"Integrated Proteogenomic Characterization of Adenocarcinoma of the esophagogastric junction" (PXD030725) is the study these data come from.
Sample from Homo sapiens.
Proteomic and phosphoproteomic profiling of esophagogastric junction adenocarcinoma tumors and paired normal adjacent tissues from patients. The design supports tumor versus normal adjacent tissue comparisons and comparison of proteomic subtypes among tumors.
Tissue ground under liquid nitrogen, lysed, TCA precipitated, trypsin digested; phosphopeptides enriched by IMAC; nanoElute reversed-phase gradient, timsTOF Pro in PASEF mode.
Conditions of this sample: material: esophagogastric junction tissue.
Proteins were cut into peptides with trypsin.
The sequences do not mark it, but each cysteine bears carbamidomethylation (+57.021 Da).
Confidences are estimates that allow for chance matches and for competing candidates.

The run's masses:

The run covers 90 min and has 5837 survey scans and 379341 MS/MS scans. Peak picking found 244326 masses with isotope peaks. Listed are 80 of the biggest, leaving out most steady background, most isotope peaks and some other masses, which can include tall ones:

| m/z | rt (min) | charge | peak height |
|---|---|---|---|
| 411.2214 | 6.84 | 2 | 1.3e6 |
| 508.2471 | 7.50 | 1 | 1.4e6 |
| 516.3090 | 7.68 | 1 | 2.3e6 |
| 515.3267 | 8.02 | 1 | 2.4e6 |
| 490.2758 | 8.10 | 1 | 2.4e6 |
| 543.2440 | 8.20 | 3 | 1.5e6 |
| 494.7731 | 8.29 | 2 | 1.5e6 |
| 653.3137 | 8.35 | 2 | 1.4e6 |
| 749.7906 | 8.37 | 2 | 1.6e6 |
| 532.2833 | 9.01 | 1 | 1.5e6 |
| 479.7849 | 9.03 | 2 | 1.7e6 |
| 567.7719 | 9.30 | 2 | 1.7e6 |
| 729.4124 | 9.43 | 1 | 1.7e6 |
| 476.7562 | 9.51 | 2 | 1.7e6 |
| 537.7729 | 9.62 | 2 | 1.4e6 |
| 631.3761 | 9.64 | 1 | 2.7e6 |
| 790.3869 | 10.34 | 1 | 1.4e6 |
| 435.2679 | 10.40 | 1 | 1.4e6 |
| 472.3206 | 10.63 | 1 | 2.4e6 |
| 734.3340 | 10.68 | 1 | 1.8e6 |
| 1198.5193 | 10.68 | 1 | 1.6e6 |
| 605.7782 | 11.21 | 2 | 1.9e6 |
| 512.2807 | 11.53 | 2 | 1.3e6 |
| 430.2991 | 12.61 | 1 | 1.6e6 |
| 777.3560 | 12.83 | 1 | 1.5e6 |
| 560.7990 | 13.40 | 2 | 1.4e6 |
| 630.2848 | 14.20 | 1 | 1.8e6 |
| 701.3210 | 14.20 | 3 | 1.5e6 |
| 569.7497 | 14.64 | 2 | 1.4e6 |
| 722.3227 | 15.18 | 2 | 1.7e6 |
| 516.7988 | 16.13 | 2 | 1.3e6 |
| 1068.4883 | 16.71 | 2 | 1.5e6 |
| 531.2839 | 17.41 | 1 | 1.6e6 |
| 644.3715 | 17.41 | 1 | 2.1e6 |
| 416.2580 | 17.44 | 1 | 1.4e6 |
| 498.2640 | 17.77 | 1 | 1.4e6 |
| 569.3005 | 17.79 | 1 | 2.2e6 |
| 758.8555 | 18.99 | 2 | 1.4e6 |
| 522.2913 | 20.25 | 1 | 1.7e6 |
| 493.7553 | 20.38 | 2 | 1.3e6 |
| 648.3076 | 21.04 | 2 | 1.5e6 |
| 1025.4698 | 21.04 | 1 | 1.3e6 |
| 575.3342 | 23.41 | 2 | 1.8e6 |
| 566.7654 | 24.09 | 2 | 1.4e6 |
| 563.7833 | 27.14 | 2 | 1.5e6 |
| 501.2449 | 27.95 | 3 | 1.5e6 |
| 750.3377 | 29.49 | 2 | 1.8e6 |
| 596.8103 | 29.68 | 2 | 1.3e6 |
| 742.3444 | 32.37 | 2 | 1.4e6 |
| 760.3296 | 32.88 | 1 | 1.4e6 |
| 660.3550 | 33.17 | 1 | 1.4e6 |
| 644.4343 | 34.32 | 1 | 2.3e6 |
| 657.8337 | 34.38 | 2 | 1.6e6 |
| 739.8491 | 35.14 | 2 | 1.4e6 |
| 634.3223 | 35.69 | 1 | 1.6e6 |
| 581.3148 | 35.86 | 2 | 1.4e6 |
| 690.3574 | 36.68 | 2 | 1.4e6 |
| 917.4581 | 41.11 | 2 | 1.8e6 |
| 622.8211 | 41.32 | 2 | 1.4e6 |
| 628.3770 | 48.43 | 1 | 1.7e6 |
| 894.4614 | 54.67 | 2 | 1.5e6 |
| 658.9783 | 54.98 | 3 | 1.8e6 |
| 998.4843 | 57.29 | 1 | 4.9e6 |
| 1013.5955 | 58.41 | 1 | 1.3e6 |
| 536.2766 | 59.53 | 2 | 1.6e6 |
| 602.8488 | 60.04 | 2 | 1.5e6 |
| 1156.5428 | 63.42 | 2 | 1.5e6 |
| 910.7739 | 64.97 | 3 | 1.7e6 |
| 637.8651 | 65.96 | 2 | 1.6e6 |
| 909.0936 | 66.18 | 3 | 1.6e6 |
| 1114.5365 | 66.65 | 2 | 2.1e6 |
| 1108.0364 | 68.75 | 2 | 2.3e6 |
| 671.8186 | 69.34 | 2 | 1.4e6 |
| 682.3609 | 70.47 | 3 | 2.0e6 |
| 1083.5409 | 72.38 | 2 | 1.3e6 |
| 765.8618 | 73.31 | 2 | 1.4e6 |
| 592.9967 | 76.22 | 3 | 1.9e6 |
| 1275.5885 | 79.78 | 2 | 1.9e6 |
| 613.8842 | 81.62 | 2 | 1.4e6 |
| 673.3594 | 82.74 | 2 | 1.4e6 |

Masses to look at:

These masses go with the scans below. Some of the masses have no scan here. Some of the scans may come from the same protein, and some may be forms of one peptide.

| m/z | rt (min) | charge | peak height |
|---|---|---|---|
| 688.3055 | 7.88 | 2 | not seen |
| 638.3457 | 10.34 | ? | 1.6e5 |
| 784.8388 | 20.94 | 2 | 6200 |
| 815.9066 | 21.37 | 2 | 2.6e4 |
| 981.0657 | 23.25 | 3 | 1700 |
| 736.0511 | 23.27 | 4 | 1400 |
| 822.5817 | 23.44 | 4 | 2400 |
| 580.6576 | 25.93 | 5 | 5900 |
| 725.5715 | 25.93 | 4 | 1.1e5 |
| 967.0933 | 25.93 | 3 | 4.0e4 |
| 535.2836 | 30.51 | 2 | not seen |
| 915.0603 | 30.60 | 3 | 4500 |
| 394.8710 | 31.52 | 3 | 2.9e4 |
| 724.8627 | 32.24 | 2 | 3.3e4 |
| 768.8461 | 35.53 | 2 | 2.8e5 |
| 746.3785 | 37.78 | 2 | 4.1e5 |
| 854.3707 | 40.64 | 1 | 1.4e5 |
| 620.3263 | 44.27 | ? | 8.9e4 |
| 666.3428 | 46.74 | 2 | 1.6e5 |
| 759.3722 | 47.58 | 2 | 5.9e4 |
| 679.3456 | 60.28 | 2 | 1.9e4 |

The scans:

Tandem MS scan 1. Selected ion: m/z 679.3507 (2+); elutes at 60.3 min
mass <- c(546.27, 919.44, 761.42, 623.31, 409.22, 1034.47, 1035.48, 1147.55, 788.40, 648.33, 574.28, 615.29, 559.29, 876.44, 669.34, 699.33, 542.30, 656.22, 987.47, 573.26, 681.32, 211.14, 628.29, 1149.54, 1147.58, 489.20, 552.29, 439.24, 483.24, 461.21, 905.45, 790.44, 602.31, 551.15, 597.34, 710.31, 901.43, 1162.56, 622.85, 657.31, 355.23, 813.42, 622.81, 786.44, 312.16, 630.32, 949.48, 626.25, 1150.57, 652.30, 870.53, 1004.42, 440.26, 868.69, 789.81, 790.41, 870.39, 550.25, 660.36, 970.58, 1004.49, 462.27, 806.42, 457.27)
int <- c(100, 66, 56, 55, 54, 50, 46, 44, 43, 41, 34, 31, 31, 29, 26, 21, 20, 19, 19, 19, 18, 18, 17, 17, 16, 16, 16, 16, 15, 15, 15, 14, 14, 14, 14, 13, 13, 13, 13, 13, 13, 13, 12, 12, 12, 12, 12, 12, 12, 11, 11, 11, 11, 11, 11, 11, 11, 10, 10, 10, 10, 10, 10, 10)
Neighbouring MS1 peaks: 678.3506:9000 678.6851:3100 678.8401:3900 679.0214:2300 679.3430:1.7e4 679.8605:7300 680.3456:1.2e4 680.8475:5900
Ion assignments: none
Candidate: unidentified

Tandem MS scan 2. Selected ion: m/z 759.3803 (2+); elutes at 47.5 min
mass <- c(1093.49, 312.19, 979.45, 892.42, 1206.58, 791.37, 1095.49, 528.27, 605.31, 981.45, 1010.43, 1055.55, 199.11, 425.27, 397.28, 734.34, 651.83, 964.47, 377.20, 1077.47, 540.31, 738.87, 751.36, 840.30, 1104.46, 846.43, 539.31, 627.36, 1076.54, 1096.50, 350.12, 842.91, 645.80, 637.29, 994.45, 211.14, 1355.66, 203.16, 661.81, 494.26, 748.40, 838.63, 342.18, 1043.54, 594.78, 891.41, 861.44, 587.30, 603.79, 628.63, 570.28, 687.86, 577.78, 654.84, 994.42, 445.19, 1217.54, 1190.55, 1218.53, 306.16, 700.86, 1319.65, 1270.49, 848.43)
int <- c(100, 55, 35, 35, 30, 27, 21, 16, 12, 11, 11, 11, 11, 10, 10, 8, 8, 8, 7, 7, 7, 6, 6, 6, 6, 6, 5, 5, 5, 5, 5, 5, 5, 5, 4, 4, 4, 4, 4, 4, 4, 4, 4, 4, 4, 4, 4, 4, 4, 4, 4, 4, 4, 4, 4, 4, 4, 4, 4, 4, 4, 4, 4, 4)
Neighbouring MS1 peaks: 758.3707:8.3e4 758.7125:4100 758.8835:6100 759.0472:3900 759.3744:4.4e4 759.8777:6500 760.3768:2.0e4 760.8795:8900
Ion assignments:
mz,ion
199.11,b2
306.16,y2
312.19,b3
377.20,y3
425.27,b4
539.31,b5
587.30,y5-H2O
594.78,y11-H2O++
603.79,y11++
605.31,y5
651.83,y12-NH3++
734.34,y6
791.37,y7
892.42,y8
979.45,y9
1093.49,y10
1206.58,y11
1319.65,y12
Candidate: (+26)-TALINSTGEEVAMR (highly likely)

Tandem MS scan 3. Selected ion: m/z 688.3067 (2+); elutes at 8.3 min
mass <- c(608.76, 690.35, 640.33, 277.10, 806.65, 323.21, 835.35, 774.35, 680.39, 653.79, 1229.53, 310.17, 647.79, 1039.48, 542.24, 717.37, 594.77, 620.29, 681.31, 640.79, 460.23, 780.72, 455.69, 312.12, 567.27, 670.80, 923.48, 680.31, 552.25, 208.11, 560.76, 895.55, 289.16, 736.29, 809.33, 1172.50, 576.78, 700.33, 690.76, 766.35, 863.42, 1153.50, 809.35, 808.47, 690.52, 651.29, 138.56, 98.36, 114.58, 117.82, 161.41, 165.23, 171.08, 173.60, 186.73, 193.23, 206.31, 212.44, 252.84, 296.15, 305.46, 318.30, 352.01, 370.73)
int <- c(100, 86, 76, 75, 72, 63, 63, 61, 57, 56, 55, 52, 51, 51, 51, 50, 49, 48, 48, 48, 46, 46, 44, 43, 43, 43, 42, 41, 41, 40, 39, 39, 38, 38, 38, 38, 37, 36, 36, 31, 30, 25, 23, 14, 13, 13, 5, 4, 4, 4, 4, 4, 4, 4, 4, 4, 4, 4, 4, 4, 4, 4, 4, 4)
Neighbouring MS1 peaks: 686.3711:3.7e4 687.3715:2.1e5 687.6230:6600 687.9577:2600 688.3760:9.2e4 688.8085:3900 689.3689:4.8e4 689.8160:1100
Ion assignments: none
Candidate: no reliable match

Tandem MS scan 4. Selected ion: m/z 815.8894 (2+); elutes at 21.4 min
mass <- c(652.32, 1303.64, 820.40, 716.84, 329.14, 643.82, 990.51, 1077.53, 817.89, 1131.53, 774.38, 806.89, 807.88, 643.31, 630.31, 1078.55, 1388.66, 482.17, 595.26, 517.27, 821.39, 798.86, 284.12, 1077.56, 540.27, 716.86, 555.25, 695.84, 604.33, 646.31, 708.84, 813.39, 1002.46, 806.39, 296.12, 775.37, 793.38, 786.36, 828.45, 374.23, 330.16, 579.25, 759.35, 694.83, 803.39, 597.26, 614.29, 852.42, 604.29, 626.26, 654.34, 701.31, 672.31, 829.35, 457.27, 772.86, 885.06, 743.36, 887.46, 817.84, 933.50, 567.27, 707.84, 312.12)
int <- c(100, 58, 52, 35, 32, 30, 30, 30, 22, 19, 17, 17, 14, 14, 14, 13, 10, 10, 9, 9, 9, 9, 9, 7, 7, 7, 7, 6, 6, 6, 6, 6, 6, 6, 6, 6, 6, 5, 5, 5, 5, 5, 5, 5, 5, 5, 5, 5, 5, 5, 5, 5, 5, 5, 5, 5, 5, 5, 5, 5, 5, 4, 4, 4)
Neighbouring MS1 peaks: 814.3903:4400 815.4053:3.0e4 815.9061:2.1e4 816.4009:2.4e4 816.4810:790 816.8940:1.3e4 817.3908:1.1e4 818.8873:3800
Ion assignments:
mz,ion
517.27,y4
630.31,y10++
646.31,y5
694.83,y11++
743.36,b6
774.38,y6
806.39,p-H2O++
806.89,p-NH3++
887.46,y7
1131.53,y9
1388.66,y11
Candidate: LQEKEDLQELNDR selected as M+1 (less likely); else LQ(deam)EKEDLQELNDR (less likely)

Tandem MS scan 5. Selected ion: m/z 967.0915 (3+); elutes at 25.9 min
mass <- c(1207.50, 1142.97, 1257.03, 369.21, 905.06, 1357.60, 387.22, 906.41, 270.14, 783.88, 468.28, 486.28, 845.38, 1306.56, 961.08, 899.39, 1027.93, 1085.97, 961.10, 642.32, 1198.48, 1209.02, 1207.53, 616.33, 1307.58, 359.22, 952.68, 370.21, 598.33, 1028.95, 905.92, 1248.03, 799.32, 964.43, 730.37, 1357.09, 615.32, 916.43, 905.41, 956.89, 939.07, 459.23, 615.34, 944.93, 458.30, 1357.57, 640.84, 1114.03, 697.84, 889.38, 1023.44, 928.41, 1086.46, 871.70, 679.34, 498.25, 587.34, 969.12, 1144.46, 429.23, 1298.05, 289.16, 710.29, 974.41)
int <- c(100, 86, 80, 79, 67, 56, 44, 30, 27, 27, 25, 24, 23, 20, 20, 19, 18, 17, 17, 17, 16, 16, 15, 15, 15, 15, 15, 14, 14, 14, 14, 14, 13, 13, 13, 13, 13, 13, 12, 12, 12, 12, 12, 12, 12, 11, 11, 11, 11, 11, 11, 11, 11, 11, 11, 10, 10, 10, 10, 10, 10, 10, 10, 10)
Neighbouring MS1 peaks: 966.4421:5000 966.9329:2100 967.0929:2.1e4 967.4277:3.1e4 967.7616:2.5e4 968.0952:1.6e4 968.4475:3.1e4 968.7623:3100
Ion assignments:
mz,ion
270.14,b3-H2O
369.21,b4-H2O
387.22,b4
429.23,internal TVVE
468.28,b5-H2O
486.28,b5
587.34,a6
615.34,b6
642.32,y6
730.37,b7
783.88,y14++
845.38,b8
905.06,y24+++
905.92,y16++
916.43,y8
961.10,p-H2O+++
1142.97,y20++
1198.48,y21-H2O++
1207.50,y21++
1248.03,y22-H2O++
1257.03,y22++
1298.05,y23-NH3++
1306.56,y23++
1357.09,y24++
Candidate: SVTVVEDDEDEDGDDLLHHHHVSGSR (highly likely)

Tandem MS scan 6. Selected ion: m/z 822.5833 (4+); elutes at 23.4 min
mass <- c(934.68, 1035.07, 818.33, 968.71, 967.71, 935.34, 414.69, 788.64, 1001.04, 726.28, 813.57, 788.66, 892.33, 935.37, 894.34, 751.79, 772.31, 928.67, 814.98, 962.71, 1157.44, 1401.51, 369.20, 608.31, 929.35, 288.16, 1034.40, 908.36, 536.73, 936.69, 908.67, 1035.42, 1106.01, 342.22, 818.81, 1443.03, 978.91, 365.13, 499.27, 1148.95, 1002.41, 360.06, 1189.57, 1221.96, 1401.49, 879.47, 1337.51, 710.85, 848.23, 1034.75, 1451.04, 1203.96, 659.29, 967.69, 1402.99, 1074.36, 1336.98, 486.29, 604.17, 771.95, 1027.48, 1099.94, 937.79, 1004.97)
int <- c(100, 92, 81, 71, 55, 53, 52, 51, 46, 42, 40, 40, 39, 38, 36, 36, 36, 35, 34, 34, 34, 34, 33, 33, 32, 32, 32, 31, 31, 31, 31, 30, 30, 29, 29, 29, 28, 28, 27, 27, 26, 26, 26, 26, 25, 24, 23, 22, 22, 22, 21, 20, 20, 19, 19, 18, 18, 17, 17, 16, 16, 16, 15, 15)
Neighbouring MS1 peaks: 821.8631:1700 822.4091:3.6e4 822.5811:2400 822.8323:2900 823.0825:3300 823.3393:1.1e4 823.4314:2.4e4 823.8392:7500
Ion assignments:
mz,ion
288.16,b3
365.13,y4
486.29,b5
771.95,y21+++
814.98,y22+++
818.33,p-NH3++++
934.68,y25+++
967.71,y26+++
1034.40,y28+++
1035.42,y19++
1099.94,y20++
1157.44,y21++
1221.96,y22++
1336.98,y24++
1401.51,y25++
1451.04,y26++
Candidate: SVTVVEDDEDEDGDDLLHHHHGSHCSSSGD (more likely than not)

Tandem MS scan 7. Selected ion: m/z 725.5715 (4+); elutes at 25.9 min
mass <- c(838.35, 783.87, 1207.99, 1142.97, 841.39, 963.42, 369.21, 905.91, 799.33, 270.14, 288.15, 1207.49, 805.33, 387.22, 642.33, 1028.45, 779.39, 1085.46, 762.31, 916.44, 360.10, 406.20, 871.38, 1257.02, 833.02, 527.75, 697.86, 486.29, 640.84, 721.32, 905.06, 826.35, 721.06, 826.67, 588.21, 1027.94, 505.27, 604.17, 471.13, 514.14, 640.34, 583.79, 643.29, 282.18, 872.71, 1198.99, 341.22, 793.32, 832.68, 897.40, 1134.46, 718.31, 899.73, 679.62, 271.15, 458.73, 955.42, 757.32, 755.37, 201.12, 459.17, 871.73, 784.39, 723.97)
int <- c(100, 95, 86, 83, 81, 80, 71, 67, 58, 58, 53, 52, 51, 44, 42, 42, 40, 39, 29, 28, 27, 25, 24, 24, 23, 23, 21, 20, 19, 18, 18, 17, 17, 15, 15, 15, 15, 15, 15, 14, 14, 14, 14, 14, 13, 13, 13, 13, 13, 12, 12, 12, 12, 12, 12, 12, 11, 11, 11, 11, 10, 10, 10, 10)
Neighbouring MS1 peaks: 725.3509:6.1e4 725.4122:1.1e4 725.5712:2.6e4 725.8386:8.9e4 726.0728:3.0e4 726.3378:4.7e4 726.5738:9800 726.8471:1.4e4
Same neutral mass as scan 5, at another charge and at about the same time. Shared peaks include scan 5's y6, y8, y14++, y16++, y20++, y21++, y22++ and y24+++.
Ion assignments:
mz,ion
201.12,internal VT
270.14,b3-H2O
288.15,b3
360.10,internal EDD
369.21,b4-H2O
387.22,b4
406.20,y4
458.73,y8++
459.17,internal VEDD
486.29,b5
505.27,y5
583.79,y10++
640.34,y11++
642.33,y6
697.86,y12++
721.06,p-H2O++++
721.32,p-NH3++++
723.97,y19+++
755.37,y13++
762.31,y20+++
779.39,y7
783.87,y14++
805.33,y21+++
838.35,y22+++
841.39,y15++
871.38,y23+++
897.40,y16-NH3++
905.06,y24+++
905.91,y16++
916.44,y8
963.42,y17++
1027.94,y18++
1085.46,y19++
1134.46,y20-NH3++
1142.97,y20++
1198.99,y21-NH3++
1207.49,y21++
1207.99,y21++ iso1
1257.02,y22++
Candidate: SVTVVEDDEDEDGDDLLHHHHVSGSR (almost certain)

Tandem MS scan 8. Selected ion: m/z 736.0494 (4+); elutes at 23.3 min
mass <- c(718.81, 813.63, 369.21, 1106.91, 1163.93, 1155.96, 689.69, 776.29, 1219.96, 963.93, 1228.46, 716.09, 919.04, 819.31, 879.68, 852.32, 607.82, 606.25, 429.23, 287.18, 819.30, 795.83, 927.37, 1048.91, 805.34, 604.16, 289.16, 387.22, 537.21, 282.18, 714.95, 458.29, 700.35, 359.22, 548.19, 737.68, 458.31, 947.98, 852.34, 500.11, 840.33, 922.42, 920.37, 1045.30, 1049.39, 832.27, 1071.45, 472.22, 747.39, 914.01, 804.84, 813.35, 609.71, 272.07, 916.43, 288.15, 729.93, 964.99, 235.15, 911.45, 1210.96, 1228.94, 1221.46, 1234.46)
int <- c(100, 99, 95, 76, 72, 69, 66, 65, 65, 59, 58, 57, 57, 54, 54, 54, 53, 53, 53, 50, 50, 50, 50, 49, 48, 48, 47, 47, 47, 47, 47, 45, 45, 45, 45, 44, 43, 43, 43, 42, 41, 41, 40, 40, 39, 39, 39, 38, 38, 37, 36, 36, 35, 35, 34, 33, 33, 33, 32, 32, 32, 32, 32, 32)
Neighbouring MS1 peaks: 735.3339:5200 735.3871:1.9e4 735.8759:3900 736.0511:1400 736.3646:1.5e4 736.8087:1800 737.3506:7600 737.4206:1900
Ion assignments:
mz,ion
288.15,b3
369.21,b4-H2O
387.22,b4
429.23,internal TVVE
718.81,y12++
776.29,y20+++
795.83,y14-H2O++
804.84,y14++
805.34,y14++ iso1
819.31,y21+++
852.34,y22+++
919.04,y24+++
1048.91,y18++
1071.45,b10-H2O
1163.93,y20++
1228.46,y21++
Candidate: SVTVVEDDEDEDGDDLLHHHHGSHCS (highly likely)

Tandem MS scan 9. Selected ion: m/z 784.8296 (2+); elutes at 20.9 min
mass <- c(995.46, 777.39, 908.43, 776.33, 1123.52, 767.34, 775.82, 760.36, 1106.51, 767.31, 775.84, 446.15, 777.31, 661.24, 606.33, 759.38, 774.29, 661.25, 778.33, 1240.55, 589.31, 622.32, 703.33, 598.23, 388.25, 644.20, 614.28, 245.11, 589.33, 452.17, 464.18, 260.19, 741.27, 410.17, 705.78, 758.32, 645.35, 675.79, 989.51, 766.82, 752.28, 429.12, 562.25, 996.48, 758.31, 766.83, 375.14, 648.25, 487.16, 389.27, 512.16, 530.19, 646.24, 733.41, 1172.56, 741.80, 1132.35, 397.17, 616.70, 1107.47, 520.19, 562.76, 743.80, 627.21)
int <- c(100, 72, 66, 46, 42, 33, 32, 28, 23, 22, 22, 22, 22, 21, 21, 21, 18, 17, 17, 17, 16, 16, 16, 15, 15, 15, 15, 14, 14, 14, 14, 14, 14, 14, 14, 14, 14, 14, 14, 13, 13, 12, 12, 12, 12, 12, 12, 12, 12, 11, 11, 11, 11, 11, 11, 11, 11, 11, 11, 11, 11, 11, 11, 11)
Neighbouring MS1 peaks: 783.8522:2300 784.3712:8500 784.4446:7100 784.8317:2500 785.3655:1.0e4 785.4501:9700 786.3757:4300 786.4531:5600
Ion assignments:
mz,ion
260.19,y2
429.12,b4-NH3
446.15,b4
606.33,y4
661.24,b6
675.79,y11-NH3++
703.33,y5-NH3
760.36,y6-NH3
775.84,p-H2O++
776.33,p-NH3++
777.39,y6
908.43,y7
995.46,y8
1123.52,y9
Candidate: SNEDQSMGNW(diox)QIK (highly likely)

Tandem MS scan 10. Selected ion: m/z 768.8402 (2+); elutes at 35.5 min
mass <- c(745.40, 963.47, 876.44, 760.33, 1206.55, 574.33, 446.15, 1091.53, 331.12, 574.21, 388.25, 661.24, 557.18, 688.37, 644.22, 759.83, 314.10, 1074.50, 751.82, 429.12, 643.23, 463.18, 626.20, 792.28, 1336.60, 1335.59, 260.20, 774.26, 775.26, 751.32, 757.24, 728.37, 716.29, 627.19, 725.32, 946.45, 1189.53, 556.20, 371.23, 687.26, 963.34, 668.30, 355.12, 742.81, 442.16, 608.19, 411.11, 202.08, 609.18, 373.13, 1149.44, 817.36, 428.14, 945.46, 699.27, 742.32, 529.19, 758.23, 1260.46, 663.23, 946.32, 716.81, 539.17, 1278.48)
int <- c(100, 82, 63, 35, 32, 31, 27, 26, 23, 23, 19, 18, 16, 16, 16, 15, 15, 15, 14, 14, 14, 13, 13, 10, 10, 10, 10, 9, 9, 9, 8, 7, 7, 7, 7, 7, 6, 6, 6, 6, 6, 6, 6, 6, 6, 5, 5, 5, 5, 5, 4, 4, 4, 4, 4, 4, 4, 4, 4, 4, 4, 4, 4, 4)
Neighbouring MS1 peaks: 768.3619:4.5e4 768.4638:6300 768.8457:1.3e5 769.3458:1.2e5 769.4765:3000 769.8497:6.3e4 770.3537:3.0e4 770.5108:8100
Relative to scan 9, the neutral mass is about 31.98 Da lighter. Recurring here: scan 9's b4, b6 and y2. Moved by the same mass: scan 9's y6 to 745.40, y7 to 876.44, y8 to 963.47, y9 to 1091.53.
Ion assignments:
mz,ion
202.08,b2
260.20,y2
314.10,b3-NH3
331.12,b3
355.12,internal EDQ-H2O
371.23,y3-NH3
373.13,internal EDQ
388.25,y3
428.14,b4-H2O
429.12,b4-NH3
446.15,b4
556.20,b5-H2O
557.18,b5-NH3
574.21,b5
574.33,y4
643.23,b6-H2O
644.22,b6-NH3
661.24,b6
668.30,y11++
688.37,y5
716.81,y12-NH3++
725.32,y12++
728.37,y6-NH3
745.40,y6
759.83,p-H2O++
760.33,p-NH3++
774.26,b7-H2O
775.26,b7-NH3
792.28,b7
876.44,y7
945.46,y8-H2O
946.32,b9-NH3
946.45,y8-NH3
963.34,b9
963.47,y8
1074.50,y9-NH3
1091.53,y9
1189.53,y10-NH3
1206.55,y10
1260.46,b11-NH3
1335.59,y11
1336.60,y11 iso1
Candidate: SNEDQSMGNWQIK (almost certain)

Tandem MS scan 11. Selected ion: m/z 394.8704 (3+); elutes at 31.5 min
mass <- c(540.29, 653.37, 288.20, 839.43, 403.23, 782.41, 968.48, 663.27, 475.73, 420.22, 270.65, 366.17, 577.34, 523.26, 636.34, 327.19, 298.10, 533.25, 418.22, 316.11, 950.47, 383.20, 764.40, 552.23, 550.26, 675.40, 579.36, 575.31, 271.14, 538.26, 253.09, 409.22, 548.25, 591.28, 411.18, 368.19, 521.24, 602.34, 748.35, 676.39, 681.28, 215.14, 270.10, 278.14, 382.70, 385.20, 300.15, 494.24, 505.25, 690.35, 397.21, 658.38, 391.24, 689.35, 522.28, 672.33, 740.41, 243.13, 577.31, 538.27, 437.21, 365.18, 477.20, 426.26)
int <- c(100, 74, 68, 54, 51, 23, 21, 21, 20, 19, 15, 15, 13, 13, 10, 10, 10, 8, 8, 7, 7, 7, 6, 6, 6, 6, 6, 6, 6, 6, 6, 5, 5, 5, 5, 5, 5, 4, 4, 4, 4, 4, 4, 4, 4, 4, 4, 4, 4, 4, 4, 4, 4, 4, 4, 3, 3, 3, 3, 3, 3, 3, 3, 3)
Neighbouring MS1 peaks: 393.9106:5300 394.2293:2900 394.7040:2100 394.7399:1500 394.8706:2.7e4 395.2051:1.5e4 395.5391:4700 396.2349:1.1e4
Ion assignments:
mz,ion
215.14,b2
243.13,internal LE
253.09,internal HD
270.65,y4++
288.20,y2
298.10,internal EGE-H2O
316.11,internal EGE
327.19,y5++
382.70,y6-H2O++
403.23,y3
420.22,y7++
475.73,y8-H2O++
522.28,y4-H2O
523.26,y4-NH3
540.29,y4
636.34,y5-NH3
653.37,y5
764.40,y6-H2O
782.41,y6
839.43,y7
950.47,y8-H2O
968.48,y8
Candidate: TLEGELHDLR (almost certain)

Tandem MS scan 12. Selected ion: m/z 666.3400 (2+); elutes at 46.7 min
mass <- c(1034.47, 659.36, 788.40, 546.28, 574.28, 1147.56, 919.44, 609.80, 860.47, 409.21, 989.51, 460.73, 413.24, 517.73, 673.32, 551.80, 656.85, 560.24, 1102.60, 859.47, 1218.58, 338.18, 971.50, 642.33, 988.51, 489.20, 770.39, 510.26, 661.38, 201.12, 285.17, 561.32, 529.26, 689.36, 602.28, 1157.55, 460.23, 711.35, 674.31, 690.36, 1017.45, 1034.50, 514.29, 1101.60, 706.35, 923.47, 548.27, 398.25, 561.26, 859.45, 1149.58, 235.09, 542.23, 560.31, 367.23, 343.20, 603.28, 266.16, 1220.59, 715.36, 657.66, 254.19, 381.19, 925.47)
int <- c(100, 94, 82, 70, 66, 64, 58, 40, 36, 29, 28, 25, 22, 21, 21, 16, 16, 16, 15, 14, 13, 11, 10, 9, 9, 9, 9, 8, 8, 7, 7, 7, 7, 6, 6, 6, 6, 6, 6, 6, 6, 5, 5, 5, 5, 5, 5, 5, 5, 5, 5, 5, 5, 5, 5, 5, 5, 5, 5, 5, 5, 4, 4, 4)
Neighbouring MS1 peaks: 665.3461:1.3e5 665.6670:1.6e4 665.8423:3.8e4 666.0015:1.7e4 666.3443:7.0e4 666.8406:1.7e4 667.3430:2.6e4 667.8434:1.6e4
Ion assignments:
mz,ion
338.18,y2
409.21,y3
413.24,b4
460.23,y7++
489.20,internal LDME
517.73,y8++
529.26,y4-NH3
546.28,y4
574.28,y9++
609.80,y10++
642.33,y5-NH3
659.36,y5
673.32,b6
770.39,y6-H2O
788.40,y6
919.44,y7
923.47,b8
1017.45,y8-NH3
1034.47,y8
1147.56,y9
1157.55,b10
1218.58,y10
Candidate: LALDMEIHAYR (almost certain)

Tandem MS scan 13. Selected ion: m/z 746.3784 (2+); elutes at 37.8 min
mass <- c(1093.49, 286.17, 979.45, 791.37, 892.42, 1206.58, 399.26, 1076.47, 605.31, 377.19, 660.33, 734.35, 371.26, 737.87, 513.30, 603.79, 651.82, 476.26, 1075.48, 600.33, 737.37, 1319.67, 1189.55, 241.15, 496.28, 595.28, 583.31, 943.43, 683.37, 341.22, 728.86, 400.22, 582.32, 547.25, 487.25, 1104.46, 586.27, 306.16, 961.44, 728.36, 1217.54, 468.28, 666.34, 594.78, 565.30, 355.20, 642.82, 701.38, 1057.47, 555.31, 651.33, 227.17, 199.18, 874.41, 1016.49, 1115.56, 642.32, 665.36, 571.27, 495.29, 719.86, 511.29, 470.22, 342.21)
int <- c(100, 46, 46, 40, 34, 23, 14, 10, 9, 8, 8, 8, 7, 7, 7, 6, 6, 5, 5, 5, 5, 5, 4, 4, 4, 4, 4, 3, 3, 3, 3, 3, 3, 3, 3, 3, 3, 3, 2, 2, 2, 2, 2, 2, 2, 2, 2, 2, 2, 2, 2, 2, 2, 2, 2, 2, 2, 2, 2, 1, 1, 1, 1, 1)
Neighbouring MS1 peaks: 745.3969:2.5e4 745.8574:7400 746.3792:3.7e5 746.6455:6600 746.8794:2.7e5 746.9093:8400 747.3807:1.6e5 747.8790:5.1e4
Compared with scan 2, the neutral mass is about 26.00 Da lighter. Shared peaks include scan 2's y6, y7, y8, y9, y10, y11, y11++ and y12. Shifted by that mass: scan 2's b4 to 399.26, b5 to 513.30.
Ion assignments:
mz,ion
199.18,internal LI-CO
227.17,internal LI
286.17,b3
306.16,y2
341.22,internal LIN
371.26,a4
377.19,y3
399.26,b4
476.26,y4
495.29,b5-H2O
496.28,b5-NH3
513.30,b5
547.25,y10++
582.32,b6-H2O
583.31,b6-NH3
594.78,y11-H2O++
595.28,y11-NH3++
600.33,b6
603.79,y11++
605.31,y5
651.33,y12-H2O++
651.82,y12-NH3++
660.33,y12++
683.37,b7-H2O
701.38,b7
734.35,y6
737.37,p-H2O++
737.87,p-NH3++
791.37,y7
874.41,y8-H2O
892.42,y8
961.44,y9-H2O
979.45,y9
1016.49,b10
1075.48,y10-H2O
1076.47,y10-NH3
1093.49,y10
1115.56,b11
1189.55,y11-NH3
1206.58,y11
1319.67,y12
Candidate: TALINSTGEEVAMR (almost certain)

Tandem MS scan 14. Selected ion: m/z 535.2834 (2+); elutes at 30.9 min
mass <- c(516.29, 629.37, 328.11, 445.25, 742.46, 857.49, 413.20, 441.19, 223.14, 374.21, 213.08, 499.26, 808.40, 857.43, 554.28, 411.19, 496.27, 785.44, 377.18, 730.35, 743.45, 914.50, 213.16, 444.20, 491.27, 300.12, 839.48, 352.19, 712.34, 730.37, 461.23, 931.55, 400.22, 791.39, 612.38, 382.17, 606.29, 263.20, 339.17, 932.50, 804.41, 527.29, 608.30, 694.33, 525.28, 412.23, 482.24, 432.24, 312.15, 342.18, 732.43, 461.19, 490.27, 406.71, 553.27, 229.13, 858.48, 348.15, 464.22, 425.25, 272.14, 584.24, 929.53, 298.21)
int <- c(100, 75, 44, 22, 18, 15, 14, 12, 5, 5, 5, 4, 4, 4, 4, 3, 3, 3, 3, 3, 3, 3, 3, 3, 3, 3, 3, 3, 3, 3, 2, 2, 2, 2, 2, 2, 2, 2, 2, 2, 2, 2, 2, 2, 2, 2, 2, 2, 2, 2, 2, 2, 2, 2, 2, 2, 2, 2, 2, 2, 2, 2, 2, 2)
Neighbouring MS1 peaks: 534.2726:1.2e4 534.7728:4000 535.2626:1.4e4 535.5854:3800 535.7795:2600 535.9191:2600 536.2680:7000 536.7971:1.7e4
Ion assignments:
mz,ion
213.08,b2
229.13,y2-NH3
298.21,internal LIA
300.12,a3
328.11,b3
342.18,internal AAQA
374.21,y3
413.20,a4
441.19,b4
445.25,y4
499.26,y5-NH3
516.29,y5
554.28,b5
629.37,y6
742.46,y7
839.48,y8-H2O
857.49,y8
914.50,y9
Candidate: (+26)-EGDLIAAQAR (highly likely)

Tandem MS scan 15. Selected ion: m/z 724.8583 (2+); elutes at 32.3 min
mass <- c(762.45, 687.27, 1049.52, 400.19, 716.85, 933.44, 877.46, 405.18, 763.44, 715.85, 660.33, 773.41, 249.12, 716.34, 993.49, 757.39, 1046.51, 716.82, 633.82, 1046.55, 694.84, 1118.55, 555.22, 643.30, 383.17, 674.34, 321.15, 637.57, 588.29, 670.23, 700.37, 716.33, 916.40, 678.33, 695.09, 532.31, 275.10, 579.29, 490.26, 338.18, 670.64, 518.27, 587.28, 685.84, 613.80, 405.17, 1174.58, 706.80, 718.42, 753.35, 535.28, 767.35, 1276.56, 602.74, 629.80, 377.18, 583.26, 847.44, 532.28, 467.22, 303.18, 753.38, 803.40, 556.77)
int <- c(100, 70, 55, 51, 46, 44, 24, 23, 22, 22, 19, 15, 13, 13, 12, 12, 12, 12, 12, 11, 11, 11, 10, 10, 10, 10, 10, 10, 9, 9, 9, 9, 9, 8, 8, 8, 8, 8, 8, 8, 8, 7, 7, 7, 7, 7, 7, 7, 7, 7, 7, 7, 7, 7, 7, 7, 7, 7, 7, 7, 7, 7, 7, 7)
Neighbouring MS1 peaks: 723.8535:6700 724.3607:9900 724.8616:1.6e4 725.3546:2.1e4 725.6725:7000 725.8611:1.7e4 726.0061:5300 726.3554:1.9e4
Ion assignments:
mz,ion
321.15,y2-NH3
338.18,y2
383.17,b3-NH3
400.19,b3
535.28,y4-NH3
555.22,b5-NH3
670.23,b6-NH3
687.27,b6
715.85,p-H2O++
716.34,p-NH3++
762.45,y6
877.46,y7
1049.52,y9
Candidate: RQN(deam)GDDPLLTYR (about even)

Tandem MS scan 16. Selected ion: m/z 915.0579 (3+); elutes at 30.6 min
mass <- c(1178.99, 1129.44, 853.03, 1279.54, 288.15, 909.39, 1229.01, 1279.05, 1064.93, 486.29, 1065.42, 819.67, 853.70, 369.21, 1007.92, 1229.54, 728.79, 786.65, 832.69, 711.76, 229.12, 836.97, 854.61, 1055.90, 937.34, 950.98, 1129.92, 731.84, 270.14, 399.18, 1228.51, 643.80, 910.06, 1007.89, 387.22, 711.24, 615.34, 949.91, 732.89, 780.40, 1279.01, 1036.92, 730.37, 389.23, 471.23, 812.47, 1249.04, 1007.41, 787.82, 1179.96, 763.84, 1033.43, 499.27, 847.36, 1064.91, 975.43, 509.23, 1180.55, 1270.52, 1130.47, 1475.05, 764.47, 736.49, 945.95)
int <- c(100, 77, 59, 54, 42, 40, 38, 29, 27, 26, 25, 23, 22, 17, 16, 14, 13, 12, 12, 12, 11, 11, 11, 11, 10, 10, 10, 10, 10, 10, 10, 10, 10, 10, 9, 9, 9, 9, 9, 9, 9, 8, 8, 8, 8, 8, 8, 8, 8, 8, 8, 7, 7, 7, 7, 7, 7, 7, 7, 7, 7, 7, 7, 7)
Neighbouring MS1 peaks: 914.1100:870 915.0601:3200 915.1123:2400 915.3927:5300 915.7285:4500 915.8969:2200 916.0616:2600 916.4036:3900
Compared with scan 5, this peptide measures about 156.10 Da lighter. The peaks in common include that scan's b4, b5, b6 and b7. Moved by the same mass, divided by the ion's charge: scan 5's y20++ to 1064.93 (y19++ here), y21++ to 1129.44 (y20++ here), y22++ to 1178.99 (y21++ here), y23++ to 1228.51 (y22++ here), y24++ to 1279.05 (y23++ here).
Ion assignments:
mz,ion
270.14,b3-H2O
288.15,b3
369.21,b4-H2O
387.22,b4
486.29,b5
615.34,b6
730.37,b7
853.03,y23+++
909.39,p-NH3+++
949.91,y17++
1007.41,y18++
1007.92,y18++ iso1
1055.90,y19-H2O++
1064.93,y19++
1129.44,y20++
1178.99,y21++
1228.51,y22++
1279.05,y23++
Candidate: SVTVVEDDEDEDGDDLLHHHHVSGS (highly likely)

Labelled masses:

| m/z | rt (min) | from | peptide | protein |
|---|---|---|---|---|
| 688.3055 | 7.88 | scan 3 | unknown | - |
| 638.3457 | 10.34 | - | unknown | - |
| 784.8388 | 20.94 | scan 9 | SNEDQSMGNW(diox)QIK | LMNA |
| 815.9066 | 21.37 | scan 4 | LQEKEDLQELNDR selected as M+1 (only a guess) | LMNA, if the peptide is right |
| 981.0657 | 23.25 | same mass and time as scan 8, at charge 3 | SVTVVEDDEDEDGDDLLHHHHGSHCS | LMNA |
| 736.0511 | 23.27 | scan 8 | SVTVVEDDEDEDGDDLLHHHHGSHCS | LMNA |
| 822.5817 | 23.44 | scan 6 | SVTVVEDDEDEDGDDLLHHHHGSHCSSSGD (uncertain) | LMNA, if the peptide is right |
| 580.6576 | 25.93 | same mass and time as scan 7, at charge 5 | SVTVVEDDEDEDGDDLLHHHHVSGSR | a variant or close relative of LMNA |
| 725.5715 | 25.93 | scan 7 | SVTVVEDDEDEDGDDLLHHHHVSGSR | a variant or close relative of LMNA |
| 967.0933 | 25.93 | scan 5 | SVTVVEDDEDEDGDDLLHHHHVSGSR | a variant or close relative of LMNA |
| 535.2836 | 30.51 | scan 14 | (+26)-EGDLIAAQAR | LMNA |
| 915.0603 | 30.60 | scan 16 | SVTVVEDDEDEDGDDLLHHHHVSGS | a variant or close relative of LMNA |
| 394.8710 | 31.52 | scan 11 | TLEGELHDLR | LMNA |
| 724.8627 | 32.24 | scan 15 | RQN(deam)GDDPLLTYR (uncertain) | LMNA, if the peptide is right |
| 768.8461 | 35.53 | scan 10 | SNEDQSMGNWQIK | LMNA |
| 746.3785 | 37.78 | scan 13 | TALINSTGEEVAMR | LMNA |
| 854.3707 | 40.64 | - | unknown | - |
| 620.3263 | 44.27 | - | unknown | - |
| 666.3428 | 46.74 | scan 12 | LALDMEIHAYR | LMNA |
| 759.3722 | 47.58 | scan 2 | (+26)-TALINSTGEEVAMR | LMNA |
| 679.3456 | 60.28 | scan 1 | unknown | - |

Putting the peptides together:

- Scans 2, 5, 7, 8, 9, 10, 11, 12, 13, 14 and 16: 8 peptides of Prelamin-A/C (LMNA, P02545) or of its close relatives. Scans 4, 6 and 15 may belong here too.